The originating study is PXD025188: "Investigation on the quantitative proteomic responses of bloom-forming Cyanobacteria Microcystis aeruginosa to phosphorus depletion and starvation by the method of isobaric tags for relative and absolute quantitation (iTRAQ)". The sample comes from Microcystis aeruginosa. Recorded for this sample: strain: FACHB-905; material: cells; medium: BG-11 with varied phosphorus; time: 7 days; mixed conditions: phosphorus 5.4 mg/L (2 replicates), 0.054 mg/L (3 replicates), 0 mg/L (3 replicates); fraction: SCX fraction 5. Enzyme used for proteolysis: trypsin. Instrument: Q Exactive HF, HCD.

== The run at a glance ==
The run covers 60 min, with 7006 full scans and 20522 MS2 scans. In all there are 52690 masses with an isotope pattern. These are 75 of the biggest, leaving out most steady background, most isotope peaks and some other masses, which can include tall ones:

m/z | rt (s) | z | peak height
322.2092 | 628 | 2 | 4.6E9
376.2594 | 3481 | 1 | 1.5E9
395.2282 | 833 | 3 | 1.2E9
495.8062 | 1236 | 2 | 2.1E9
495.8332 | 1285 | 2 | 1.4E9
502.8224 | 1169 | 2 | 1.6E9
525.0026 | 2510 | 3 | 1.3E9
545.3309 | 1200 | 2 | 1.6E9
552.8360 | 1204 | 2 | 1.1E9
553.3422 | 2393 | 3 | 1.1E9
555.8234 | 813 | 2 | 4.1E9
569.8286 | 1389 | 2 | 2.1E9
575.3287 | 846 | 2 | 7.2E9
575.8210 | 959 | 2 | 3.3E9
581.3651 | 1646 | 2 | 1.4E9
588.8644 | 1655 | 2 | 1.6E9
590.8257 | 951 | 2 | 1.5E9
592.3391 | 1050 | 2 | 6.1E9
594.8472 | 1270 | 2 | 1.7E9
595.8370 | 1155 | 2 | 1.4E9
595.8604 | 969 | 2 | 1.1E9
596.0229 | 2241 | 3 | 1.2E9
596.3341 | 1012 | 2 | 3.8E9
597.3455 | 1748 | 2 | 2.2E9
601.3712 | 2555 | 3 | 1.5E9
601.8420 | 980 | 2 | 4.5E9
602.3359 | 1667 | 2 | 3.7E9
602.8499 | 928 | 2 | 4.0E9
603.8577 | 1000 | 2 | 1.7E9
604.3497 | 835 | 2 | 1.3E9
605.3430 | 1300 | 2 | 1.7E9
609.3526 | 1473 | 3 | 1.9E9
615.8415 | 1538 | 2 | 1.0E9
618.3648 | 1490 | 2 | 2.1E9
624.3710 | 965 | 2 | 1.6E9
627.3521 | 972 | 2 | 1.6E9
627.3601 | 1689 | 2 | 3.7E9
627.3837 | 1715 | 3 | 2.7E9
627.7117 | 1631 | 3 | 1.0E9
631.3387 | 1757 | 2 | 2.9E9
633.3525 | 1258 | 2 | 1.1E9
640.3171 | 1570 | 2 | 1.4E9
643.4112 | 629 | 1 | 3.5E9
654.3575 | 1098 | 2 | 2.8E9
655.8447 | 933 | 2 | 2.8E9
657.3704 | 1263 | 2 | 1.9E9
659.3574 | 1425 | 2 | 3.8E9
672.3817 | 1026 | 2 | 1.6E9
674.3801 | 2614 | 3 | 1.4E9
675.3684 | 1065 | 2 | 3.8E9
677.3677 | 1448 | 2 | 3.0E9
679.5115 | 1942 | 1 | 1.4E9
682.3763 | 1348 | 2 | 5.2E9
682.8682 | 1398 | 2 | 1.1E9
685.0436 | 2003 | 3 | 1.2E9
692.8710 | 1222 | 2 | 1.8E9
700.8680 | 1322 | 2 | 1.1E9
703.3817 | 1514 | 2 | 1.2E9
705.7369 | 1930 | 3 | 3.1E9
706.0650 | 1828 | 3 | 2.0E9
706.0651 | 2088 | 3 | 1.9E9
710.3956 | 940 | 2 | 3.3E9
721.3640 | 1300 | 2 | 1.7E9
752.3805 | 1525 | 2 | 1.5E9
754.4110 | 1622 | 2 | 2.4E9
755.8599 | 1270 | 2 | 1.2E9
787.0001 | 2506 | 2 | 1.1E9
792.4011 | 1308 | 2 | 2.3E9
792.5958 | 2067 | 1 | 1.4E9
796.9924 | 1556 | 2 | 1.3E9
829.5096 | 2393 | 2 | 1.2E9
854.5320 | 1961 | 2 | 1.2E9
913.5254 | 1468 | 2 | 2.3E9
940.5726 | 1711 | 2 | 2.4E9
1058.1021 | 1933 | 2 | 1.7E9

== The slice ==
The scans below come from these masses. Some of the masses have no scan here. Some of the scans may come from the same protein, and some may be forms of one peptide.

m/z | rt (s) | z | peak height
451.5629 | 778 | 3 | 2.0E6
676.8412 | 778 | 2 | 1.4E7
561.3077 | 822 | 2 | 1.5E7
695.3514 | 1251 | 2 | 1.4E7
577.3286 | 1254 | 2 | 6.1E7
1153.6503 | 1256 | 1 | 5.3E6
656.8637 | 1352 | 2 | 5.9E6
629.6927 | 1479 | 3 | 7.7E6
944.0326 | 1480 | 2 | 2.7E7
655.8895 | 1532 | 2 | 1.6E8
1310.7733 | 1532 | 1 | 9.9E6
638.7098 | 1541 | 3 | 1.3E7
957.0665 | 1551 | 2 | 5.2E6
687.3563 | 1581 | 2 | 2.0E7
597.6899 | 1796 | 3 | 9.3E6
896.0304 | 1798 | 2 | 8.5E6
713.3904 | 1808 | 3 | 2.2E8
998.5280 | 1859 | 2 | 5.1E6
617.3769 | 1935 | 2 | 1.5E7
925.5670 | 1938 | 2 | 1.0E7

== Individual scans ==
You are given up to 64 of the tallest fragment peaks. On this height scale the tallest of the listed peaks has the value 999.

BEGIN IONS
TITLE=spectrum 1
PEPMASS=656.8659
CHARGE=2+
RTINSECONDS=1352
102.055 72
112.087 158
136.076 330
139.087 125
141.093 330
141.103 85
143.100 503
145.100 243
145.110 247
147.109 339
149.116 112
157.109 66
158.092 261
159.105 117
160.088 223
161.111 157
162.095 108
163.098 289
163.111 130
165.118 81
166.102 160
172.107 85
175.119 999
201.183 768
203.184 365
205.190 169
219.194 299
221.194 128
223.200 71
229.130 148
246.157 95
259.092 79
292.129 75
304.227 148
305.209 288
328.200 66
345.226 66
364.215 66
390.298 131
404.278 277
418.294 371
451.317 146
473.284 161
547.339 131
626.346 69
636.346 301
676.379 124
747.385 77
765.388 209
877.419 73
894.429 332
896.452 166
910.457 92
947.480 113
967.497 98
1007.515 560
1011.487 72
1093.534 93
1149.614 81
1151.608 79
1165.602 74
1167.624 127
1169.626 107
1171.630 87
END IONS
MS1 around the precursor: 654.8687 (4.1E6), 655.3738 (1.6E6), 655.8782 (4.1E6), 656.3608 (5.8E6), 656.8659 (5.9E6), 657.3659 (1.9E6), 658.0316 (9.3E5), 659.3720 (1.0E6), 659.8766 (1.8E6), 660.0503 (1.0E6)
Call: [iTRAQ8plex]-IEEYGAVAR at M+1
Assignment confidence: 99%
Peak assignments: [(102.06, "imm(E)"), (112.09, "imm(R-17)"), (136.08, "imm(Y)"), (157.11, "y1-18"), (158.09, "y1-17"), (175.12, "y1"), (229.13, "y2-17"), (246.16, "y2"), (292.13, "int YGA"), (328.20, "y3-17"), (345.23, "y3"), (390.30, "a1"), (418.29, "b1"), (473.28, "y5"), (547.34, "b2"), (636.35, "y6"), (676.38, "b3"), (747.39, "y7-18"), (765.39, "y7"), (877.42, "y8-17"), (894.43, "y8"), (896.45, "b5"), (967.50, "b6")]

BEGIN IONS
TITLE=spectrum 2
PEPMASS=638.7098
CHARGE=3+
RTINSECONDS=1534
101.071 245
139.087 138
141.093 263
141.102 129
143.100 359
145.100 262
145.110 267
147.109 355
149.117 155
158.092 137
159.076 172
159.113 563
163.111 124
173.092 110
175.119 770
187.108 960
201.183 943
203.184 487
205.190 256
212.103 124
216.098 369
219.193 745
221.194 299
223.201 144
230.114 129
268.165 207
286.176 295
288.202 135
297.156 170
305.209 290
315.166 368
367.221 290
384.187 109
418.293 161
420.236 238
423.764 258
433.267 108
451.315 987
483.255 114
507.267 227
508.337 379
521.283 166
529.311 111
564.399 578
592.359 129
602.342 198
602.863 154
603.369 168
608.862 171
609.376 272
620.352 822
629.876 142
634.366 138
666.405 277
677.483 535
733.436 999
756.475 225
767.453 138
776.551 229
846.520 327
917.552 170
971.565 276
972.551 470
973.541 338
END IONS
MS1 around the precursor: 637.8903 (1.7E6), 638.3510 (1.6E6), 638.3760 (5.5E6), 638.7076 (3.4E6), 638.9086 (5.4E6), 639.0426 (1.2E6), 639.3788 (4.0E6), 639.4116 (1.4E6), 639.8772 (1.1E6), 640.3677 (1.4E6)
Call: [iTRAQ8plex]-DSIILATGATGTGK[iTRAQ8plex] at M+1
Assignment confidence: 99%
Peak assignments: [(212.10, "int ATG-18"), (216.10, "int GTG"), (230.11, "int ATG"), (268.17, "int LAT-18"), (286.18, "int LAT"), (305.21, "tag ion"), (420.24, "b1"), (451.32, "y1"), (507.27, "b2"), (508.34, "y2"), (592.36, "a3"), (602.34, "b3-18"), (620.35, "b3"), (666.41, "y4"), (733.44, "b4"), (767.45, "y5"), (846.52, "b5"), (917.55, "b6")]

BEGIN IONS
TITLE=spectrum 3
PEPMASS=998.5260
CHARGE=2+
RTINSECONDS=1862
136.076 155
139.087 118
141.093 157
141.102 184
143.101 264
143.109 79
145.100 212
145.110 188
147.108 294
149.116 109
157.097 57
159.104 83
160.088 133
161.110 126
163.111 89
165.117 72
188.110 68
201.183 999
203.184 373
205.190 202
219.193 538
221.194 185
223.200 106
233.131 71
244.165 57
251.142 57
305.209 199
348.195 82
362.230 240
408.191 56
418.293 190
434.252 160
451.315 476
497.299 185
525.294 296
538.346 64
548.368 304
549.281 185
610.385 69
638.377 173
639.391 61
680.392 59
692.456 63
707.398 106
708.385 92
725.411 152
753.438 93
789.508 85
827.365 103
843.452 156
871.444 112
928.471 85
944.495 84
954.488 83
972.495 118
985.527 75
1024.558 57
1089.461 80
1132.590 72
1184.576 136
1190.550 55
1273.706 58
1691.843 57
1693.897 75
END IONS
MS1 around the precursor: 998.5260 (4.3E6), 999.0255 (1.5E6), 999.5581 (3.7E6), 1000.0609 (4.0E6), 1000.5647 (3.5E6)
Call: [iTRAQ8plex]-EDYDFDTIGAIK[iTRAQ8plex] at M+1
Assignment confidence: 85%
Not ruled out: anything else, 15%
Peak assignments: [(136.08, "imm(Y)"), (305.21, "tag ion"), (434.25, "b1"), (451.32, "y1"), (549.28, "b2"), (692.46, "y4"), (827.37, "b4"), (1089.46, "b6")]

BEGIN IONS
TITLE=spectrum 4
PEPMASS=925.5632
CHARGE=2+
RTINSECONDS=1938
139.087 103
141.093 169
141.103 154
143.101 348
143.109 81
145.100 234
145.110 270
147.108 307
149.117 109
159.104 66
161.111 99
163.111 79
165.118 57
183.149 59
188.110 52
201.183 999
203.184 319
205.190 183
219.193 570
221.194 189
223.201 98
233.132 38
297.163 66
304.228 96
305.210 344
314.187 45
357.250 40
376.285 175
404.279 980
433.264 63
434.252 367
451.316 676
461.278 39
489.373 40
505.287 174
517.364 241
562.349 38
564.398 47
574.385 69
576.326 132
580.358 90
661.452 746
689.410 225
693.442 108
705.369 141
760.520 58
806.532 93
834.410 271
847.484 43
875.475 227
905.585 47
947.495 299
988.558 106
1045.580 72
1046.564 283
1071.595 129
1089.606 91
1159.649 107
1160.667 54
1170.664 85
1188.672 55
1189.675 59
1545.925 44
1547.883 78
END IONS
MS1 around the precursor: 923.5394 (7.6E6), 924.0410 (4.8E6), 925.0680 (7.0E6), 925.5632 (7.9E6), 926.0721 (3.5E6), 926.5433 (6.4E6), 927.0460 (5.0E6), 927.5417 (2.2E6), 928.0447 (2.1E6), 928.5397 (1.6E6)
Call: [iTRAQ8plex]-VLGDGEITVPLK[iTRAQ8plex] at M+1
Assignment confidence: 99%
Peak assignments: [(305.21, "tag ion"), (376.29, "a1"), (404.28, "b1"), (451.32, "y1"), (489.37, "a2"), (517.36, "b2"), (564.40, "y2"), (574.39, "b3"), (661.45, "y3"), (689.41, "b4"), (760.52, "y4"), (847.48, "a6"), (875.48, "b6"), (988.56, "b7"), (1071.60, "b8-18"), (1089.61, "b8"), (1170.66, "b9-18"), (1188.67, "b9"), (1189.68, "b9 isotope")]

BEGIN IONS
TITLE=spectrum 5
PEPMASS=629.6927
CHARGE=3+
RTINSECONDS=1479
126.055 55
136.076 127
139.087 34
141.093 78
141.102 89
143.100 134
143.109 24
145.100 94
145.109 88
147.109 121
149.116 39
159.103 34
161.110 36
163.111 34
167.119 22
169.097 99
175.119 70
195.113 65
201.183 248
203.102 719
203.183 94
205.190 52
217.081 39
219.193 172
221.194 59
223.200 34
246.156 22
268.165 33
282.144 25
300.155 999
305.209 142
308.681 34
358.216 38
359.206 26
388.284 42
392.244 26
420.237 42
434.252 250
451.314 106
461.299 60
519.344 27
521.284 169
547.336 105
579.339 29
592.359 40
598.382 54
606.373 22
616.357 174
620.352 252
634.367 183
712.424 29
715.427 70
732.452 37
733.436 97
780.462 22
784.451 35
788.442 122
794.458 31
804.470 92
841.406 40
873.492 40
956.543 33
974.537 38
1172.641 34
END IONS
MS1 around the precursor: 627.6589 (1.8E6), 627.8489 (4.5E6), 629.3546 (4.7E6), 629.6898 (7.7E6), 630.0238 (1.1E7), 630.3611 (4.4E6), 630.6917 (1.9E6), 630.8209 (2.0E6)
Call: [iTRAQ8plex]-ELSVASTYK[iTRAQ8plex]PPS
Assignment confidence: 99%
Peak assignments: [(136.08, "imm(Y)"), (167.12, "int PP-28"), (195.11, "int PP"), (203.10, "y2"), (282.14, "y3-18"), (300.16, "y3"), (305.21, "tag ion"), (358.22, "y4-17(2+)"), (434.25, "b1"), (519.34, "a2"), (547.34, "b2"), (606.37, "a3"), (616.36, "b3-18"), (634.37, "b3"), (715.43, "b4-18"), (732.45, "y4"), (733.44, "b4"), (784.45, "int STYK[iTRAQ8plex]"), (794.46, "b9(2+)"), (804.47, "b5"), (873.49, "b6-18"), (974.54, "b7-18")]

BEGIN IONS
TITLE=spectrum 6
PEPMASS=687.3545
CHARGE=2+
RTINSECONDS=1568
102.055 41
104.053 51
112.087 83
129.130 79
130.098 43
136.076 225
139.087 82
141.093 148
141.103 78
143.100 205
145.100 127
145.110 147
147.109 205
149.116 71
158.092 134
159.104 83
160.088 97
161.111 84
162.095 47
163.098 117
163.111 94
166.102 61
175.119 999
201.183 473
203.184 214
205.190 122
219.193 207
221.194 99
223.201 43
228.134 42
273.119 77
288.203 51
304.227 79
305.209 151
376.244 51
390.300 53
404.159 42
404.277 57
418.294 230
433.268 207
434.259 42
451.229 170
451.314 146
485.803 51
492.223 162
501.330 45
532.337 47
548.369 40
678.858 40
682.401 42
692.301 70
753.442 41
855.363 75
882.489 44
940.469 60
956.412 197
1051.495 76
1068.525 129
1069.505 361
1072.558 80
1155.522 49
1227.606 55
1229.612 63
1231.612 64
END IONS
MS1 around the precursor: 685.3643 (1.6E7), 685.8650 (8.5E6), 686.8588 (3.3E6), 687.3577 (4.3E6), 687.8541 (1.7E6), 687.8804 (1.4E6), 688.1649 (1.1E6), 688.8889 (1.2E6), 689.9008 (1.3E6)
Call: [iTRAQ8plex]-LTYAEAMDR
Assignment confidence: 99%
Peak assignments: [(102.06, "imm(E)"), (104.05, "imm(M)"), (112.09, "imm(R-17)"), (136.08, "imm(Y)"), (158.09, "y1-17"), (175.12, "y1"), (273.12, "y2-17"), (305.21, "tag ion"), (390.30, "a1"), (404.16, "y3-17"), (418.29, "b1"), (492.22, "y4"), (501.33, "b2-18"), (682.40, "b3"), (692.30, "y6"), (753.44, "b4"), (855.36, "y7"), (882.49, "b5"), (956.41, "y8")]

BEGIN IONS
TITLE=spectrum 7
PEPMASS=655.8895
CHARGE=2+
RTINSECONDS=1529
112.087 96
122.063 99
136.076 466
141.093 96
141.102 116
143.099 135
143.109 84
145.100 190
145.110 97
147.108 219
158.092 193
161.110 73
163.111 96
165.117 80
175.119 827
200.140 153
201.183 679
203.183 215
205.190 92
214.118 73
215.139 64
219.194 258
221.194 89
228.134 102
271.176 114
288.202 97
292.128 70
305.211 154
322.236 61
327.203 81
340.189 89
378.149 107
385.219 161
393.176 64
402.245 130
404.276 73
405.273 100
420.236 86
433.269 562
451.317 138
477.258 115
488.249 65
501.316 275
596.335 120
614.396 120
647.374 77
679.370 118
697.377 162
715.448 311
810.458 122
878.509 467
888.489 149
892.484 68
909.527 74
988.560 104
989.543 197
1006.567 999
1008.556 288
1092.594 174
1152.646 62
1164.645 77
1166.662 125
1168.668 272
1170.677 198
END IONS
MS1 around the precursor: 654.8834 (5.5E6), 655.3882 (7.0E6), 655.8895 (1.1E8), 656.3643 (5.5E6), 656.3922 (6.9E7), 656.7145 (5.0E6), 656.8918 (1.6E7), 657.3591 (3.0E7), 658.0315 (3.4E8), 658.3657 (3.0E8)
Call: [iTRAQ8plex]-QYTIVNLR
Assignment confidence: 99%
Peak assignments: [(112.09, "imm(R-17)"), (136.08, "imm(Y)"), (158.09, "y1-17"), (175.12, "y1"), (200.14, "int NL-28"), (214.12, "int VN"), (215.14, "int TI"), (228.13, "int NL"), (271.18, "y2-17"), (288.20, "y2"), (305.21, "tag ion"), (327.20, "int IVN"), (385.22, "y3-17"), (402.25, "y3"), (405.27, "a1"), (433.27, "b1"), (501.32, "y4"), (596.34, "b2"), (614.40, "y5"), (647.37, "precursor-17(2+)"), (679.37, "b3-18"), (697.38, "b3"), (715.45, "y6"), (810.46, "b4"), (878.51, "y7"), (909.53, "b5"), (1006.57, "b6-17")]

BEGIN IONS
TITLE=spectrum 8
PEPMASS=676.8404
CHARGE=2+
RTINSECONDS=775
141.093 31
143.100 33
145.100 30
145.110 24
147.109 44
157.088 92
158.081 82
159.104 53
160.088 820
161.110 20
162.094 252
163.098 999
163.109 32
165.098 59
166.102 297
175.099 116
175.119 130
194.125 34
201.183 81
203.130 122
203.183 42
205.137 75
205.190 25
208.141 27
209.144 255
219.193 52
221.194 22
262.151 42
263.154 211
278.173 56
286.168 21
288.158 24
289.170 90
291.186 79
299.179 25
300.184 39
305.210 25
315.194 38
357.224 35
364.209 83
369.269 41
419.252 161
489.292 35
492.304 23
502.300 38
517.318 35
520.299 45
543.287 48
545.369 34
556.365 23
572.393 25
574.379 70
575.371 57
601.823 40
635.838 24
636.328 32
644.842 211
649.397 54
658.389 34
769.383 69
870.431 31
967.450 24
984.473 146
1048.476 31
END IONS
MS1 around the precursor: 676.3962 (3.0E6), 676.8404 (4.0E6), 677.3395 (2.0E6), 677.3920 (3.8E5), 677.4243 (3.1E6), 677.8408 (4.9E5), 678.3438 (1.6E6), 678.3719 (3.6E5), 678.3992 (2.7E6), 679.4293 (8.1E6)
Call: [iTRAQ8plex]-NTPEGEM[Oxidation]VR
Assignment confidence: 90%
Peak assignments: [(175.12, "y1"), (305.21, "tag ion"), (357.22, "y3-64"), (419.25, "b1"), (492.30, "a2"), (502.30, "b2-18"), (520.30, "b2"), (543.29, "y5-64"), (644.84, "precursor-64(2+)"), (769.38, "y7-64"), (870.43, "y8-64")]

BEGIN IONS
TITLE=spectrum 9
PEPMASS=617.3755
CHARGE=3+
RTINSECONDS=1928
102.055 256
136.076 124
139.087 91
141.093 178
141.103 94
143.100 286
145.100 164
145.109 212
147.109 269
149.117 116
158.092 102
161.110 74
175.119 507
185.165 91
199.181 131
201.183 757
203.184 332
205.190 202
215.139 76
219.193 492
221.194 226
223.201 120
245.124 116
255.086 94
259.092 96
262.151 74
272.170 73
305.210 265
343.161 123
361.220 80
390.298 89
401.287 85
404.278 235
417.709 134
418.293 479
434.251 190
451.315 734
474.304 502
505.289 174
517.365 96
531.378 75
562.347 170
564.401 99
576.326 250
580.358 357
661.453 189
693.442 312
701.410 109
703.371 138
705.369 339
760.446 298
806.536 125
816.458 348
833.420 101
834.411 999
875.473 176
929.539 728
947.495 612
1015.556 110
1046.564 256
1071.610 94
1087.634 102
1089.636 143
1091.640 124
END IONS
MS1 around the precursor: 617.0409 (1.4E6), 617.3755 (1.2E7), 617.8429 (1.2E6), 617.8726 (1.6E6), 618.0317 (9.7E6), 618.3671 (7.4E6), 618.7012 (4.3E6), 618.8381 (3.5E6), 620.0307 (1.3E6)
Call: [iTRAQ8plex]-VLGDGEITVPLK[iTRAQ8plex] at M+1
Assignment confidence: 65%
Not ruled out: anything else, 35%
Peak assignments: [(102.06, "imm(E)"), (305.21, "tag ion"), (404.28, "b1"), (451.32, "y1"), (517.37, "b2"), (564.40, "y2"), (661.45, "y3"), (875.47, "b6")]

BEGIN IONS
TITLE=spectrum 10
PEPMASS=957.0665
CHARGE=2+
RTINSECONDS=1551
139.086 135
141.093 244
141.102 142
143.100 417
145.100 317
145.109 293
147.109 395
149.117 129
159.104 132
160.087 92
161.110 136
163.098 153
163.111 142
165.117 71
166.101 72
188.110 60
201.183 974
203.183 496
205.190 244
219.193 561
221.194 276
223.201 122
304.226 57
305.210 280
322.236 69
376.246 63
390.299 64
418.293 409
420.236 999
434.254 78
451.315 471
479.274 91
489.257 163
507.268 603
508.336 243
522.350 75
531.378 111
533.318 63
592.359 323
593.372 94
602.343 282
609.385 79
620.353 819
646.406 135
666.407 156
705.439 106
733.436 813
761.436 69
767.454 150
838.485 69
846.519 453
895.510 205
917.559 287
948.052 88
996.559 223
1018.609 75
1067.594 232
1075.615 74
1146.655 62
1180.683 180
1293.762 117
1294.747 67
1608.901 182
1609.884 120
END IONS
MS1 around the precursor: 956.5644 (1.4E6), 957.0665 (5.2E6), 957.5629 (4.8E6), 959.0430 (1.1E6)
Call: [iTRAQ8plex]-DSIILATGATGTGK[iTRAQ8plex]
Assignment confidence: 90%
Peak assignments: [(305.21, "tag ion"), (420.24, "b1"), (451.32, "y1"), (479.27, "a2"), (489.26, "b2-18"), (507.27, "b2"), (508.34, "y2"), (592.36, "a3"), (602.34, "b3-18"), (609.39, "y3"), (620.35, "b3"), (666.41, "y4"), (705.44, "a4"), (733.44, "b4"), (767.45, "y5"), (838.49, "y6"), (846.52, "b5"), (895.51, "y7"), (917.56, "b6"), (948.05, "precursor-18(2+)"), (996.56, "y8"), (1018.61, "b7"), (1067.59, "y9"), (1075.62, "b8"), (1146.66, "b9"), (1180.68, "y10"), (1293.76, "y11")]

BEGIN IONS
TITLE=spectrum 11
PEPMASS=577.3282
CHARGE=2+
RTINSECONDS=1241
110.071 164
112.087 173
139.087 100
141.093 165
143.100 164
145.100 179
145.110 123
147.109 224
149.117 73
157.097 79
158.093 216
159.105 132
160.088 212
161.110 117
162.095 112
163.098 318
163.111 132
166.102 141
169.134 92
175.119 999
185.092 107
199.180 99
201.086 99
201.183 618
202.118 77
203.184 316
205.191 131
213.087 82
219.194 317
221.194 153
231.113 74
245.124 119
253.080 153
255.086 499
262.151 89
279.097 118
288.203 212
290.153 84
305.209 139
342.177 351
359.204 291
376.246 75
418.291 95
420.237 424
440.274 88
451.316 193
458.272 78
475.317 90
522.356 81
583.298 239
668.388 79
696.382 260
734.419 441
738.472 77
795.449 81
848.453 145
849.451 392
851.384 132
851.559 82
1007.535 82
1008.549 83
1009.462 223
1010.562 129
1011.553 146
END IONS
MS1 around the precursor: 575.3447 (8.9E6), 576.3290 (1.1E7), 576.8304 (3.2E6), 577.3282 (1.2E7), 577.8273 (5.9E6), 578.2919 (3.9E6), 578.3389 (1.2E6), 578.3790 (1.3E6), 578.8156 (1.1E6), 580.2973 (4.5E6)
Call: [iTRAQ8plex]-DYLVPSR
Assignment confidence: 99%
Peak assignments: [(112.09, "imm(R-17)"), (158.09, "y1-17"), (175.12, "y1"), (245.12, "y2-17"), (262.15, "y2"), (342.18, "y3-17"), (359.20, "y3"), (420.24, "b1"), (458.27, "y4"), (583.30, "b2"), (668.39, "a3"), (696.38, "b3"), (734.42, "y6"), (795.45, "b4")]

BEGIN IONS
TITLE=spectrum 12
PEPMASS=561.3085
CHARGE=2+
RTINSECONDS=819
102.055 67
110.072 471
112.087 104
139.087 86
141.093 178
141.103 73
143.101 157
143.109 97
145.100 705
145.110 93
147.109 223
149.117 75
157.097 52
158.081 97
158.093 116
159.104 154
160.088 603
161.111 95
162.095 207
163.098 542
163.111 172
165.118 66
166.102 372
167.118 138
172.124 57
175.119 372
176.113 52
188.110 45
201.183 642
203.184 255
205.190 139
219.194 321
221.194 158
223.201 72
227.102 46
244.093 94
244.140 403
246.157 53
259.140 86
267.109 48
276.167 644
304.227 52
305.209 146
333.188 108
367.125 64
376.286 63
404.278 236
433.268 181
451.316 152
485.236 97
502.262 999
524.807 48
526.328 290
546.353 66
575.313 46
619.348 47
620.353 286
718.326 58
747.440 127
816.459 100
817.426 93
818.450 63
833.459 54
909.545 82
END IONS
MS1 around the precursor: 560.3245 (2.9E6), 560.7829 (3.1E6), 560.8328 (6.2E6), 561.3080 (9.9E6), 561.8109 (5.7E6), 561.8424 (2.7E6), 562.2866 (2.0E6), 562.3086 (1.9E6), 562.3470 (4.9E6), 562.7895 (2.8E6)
Call: [iTRAQ8plex]-VTDPETR
Assignment confidence: 45%
Not ruled out: anything else, 55%
Peak assignments: [(102.06, "imm(E)"), (112.09, "imm(R-17)"), (158.09, "y1-17"), (175.12, "y1"), (259.14, "y2-17"), (276.17, "y2"), (376.29, "a1"), (404.28, "b1"), (485.24, "y4-17"), (502.26, "y4"), (620.35, "b3"), (718.33, "y6")]

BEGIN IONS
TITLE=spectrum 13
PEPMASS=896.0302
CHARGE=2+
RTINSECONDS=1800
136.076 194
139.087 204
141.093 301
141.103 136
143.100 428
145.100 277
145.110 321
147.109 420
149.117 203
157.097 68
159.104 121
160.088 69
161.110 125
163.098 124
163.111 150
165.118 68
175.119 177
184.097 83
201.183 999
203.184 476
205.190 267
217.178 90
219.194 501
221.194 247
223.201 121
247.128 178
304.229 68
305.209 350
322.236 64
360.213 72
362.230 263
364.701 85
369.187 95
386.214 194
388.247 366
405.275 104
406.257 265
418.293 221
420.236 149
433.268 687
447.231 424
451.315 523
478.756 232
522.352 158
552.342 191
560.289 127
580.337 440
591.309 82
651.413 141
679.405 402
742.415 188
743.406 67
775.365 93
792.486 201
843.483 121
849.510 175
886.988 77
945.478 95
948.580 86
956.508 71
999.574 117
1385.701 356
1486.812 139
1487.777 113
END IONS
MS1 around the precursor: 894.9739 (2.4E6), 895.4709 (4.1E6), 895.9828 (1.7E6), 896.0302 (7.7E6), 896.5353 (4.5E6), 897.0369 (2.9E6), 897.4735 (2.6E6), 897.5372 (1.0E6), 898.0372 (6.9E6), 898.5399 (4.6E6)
Call: [iTRAQ8plex]-QFVIGVTGYAK[iTRAQ8plex]
Assignment confidence: 99%
Peak assignments: [(136.08, "imm(Y)"), (305.21, "tag ion"), (405.28, "a1"), (433.27, "b1"), (451.32, "y1"), (522.35, "y2"), (552.34, "a2"), (580.34, "b2"), (651.41, "a3"), (679.41, "b3"), (792.49, "b4"), (843.48, "y5"), (849.51, "b5"), (948.58, "b6"), (999.57, "y7")]

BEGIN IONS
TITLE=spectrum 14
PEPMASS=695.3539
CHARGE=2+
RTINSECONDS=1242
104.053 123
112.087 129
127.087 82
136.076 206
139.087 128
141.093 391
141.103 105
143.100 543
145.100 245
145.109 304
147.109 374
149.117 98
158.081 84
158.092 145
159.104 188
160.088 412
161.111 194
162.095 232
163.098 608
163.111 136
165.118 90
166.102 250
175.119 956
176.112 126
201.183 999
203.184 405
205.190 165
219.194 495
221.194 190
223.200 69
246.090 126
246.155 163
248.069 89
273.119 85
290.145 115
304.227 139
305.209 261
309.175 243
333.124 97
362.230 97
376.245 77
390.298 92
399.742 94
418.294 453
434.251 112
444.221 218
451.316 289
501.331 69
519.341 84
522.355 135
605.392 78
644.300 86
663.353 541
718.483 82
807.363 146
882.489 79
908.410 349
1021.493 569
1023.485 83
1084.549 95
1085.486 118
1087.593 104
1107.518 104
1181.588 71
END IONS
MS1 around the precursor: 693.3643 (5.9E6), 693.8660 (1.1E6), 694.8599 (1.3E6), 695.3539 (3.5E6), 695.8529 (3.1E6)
Compared with scan 6, this peptide measures about 16.00 Da heavier. Shared peaks include that scan's b1, b5 and y1.
Call: [iTRAQ8plex]-LTYAEAM[Oxidation]DR
Assignment confidence: 99%
Peak assignments: [(104.05, "imm(M)"), (112.09, "imm(R-17)"), (136.08, "imm(Y)"), (158.09, "y1-17"), (175.12, "y1"), (273.12, "y2-17"), (290.15, "y2"), (305.21, "tag ion"), (390.30, "a1"), (418.29, "b1"), (444.22, "y4-64"), (501.33, "b2-18"), (519.34, "b2"), (644.30, "y6-64"), (663.35, "precursor-64(2+)"), (807.36, "y7-64"), (882.49, "b5"), (908.41, "y8-64")]

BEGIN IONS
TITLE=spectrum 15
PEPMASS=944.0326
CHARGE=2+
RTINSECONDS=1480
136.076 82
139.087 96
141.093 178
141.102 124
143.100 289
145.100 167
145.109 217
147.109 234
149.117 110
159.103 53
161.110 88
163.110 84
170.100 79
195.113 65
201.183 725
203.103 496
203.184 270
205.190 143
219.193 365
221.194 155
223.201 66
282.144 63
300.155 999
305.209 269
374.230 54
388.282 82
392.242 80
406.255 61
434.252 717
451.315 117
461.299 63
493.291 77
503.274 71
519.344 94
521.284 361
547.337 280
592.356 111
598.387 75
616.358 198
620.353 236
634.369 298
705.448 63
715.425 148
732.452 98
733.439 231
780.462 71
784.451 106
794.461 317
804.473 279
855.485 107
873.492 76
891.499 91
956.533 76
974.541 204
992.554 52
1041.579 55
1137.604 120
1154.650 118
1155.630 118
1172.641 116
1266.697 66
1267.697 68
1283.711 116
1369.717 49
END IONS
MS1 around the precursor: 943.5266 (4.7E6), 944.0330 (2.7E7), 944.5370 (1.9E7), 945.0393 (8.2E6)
The same neutral mass as scan 5, at another charge and at about the same time. The peaks in common include scan 5's b2, b3, b4, b5, b9(2+), y2, y3 and y4.
Call: [iTRAQ8plex]-ELSVASTYK[iTRAQ8plex]PPS
Assignment confidence: 99%
Peak assignments: [(136.08, "imm(Y)"), (195.11, "int PP"), (203.10, "y2"), (282.14, "y3-18"), (300.16, "y3"), (305.21, "tag ion"), (406.26, "a1"), (434.25, "b1"), (519.34, "a2"), (547.34, "b2"), (616.36, "b3-18"), (634.37, "b3"), (715.43, "b4-18"), (732.45, "y4"), (733.44, "b4"), (784.45, "int STYK[iTRAQ8plex]"), (794.46, "b9(2+)"), (804.47, "b5"), (873.49, "b6-18"), (891.50, "b6"), (974.54, "b7-18"), (992.55, "b7"), (1137.60, "b8-18"), (1155.63, "b8")]

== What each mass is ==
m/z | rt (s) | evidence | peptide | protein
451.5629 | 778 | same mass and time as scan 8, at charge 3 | [iTRAQ8plex]-NTPEGEM[Oxidation]VR | Heat shock protein DnaJ-like (B0JXJ0)
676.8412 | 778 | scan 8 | [iTRAQ8plex]-NTPEGEM[Oxidation]VR | Heat shock protein DnaJ-like (B0JXJ0)
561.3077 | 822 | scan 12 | [iTRAQ8plex]-VTDPETR (only a guess) | Heat shock protein DnaJ-like (B0JXJ0), if the peptide is right
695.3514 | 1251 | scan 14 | [iTRAQ8plex]-LTYAEAM[Oxidation]DR | aspS
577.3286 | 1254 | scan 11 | [iTRAQ8plex]-DYLVPSR | aspS
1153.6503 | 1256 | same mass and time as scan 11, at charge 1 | [iTRAQ8plex]-DYLVPSR | aspS
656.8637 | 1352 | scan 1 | [iTRAQ8plex]-IEEYGAVAR at M+1 | kaiC
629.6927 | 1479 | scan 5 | [iTRAQ8plex]-ELSVASTYK[iTRAQ8plex]PPS | aspS
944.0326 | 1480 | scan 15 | [iTRAQ8plex]-ELSVASTYK[iTRAQ8plex]PPS | aspS
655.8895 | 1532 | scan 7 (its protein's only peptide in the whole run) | [iTRAQ8plex]-QYTIVNLR | rplO (rests on one peptide)
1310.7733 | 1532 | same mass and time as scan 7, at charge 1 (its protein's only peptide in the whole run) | [iTRAQ8plex]-QYTIVNLR | rplO (rests on one peptide)
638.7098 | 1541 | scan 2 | [iTRAQ8plex]-DSIILATGATGTGK[iTRAQ8plex] at M+1 | kaiC
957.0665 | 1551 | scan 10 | [iTRAQ8plex]-DSIILATGATGTGK[iTRAQ8plex] | kaiC
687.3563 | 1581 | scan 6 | [iTRAQ8plex]-LTYAEAMDR | aspS
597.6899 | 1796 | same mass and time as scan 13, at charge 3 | [iTRAQ8plex]-QFVIGVTGYAK[iTRAQ8plex] | kaiC
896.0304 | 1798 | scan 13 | [iTRAQ8plex]-QFVIGVTGYAK[iTRAQ8plex] | kaiC
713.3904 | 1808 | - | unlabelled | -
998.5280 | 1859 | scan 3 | [iTRAQ8plex]-EDYDFDTIGAIK[iTRAQ8plex] at M+1 | aspS
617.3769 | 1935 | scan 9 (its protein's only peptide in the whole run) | [iTRAQ8plex]-VLGDGEITVPLK[iTRAQ8plex] at M+1 (uncertain) | rplO, if the peptide is right (rests on one peptide)
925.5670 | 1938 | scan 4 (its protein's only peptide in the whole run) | [iTRAQ8plex]-VLGDGEITVPLK[iTRAQ8plex] at M+1 | rplO (rests on one peptide)

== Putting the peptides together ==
- Scans 1, 2, 10 and 13: 3 peptides of Circadian clock oscillator protein KaiC (kaiC, B0JLH3). These scans cover residues 186-194, 282-295 and 395-405 of its 520 residues.
- Scans 3, 5, 6, 11, 14 and 15: 4 peptides of Aspartate--tRNA(Asp/Asn) ligase (aspS, B0JNW9). These scans cover residues 182-188, 278-286, 367-378 and 584-595 of its 595 residues.
- Scans 4 and 7: 2 peptides of Large ribosomal subunit protein uL15 (rplO, B0JHY6). These scans cover residues 74-81 and 112-123 of its 147 residues. Scan 9 may belong here too.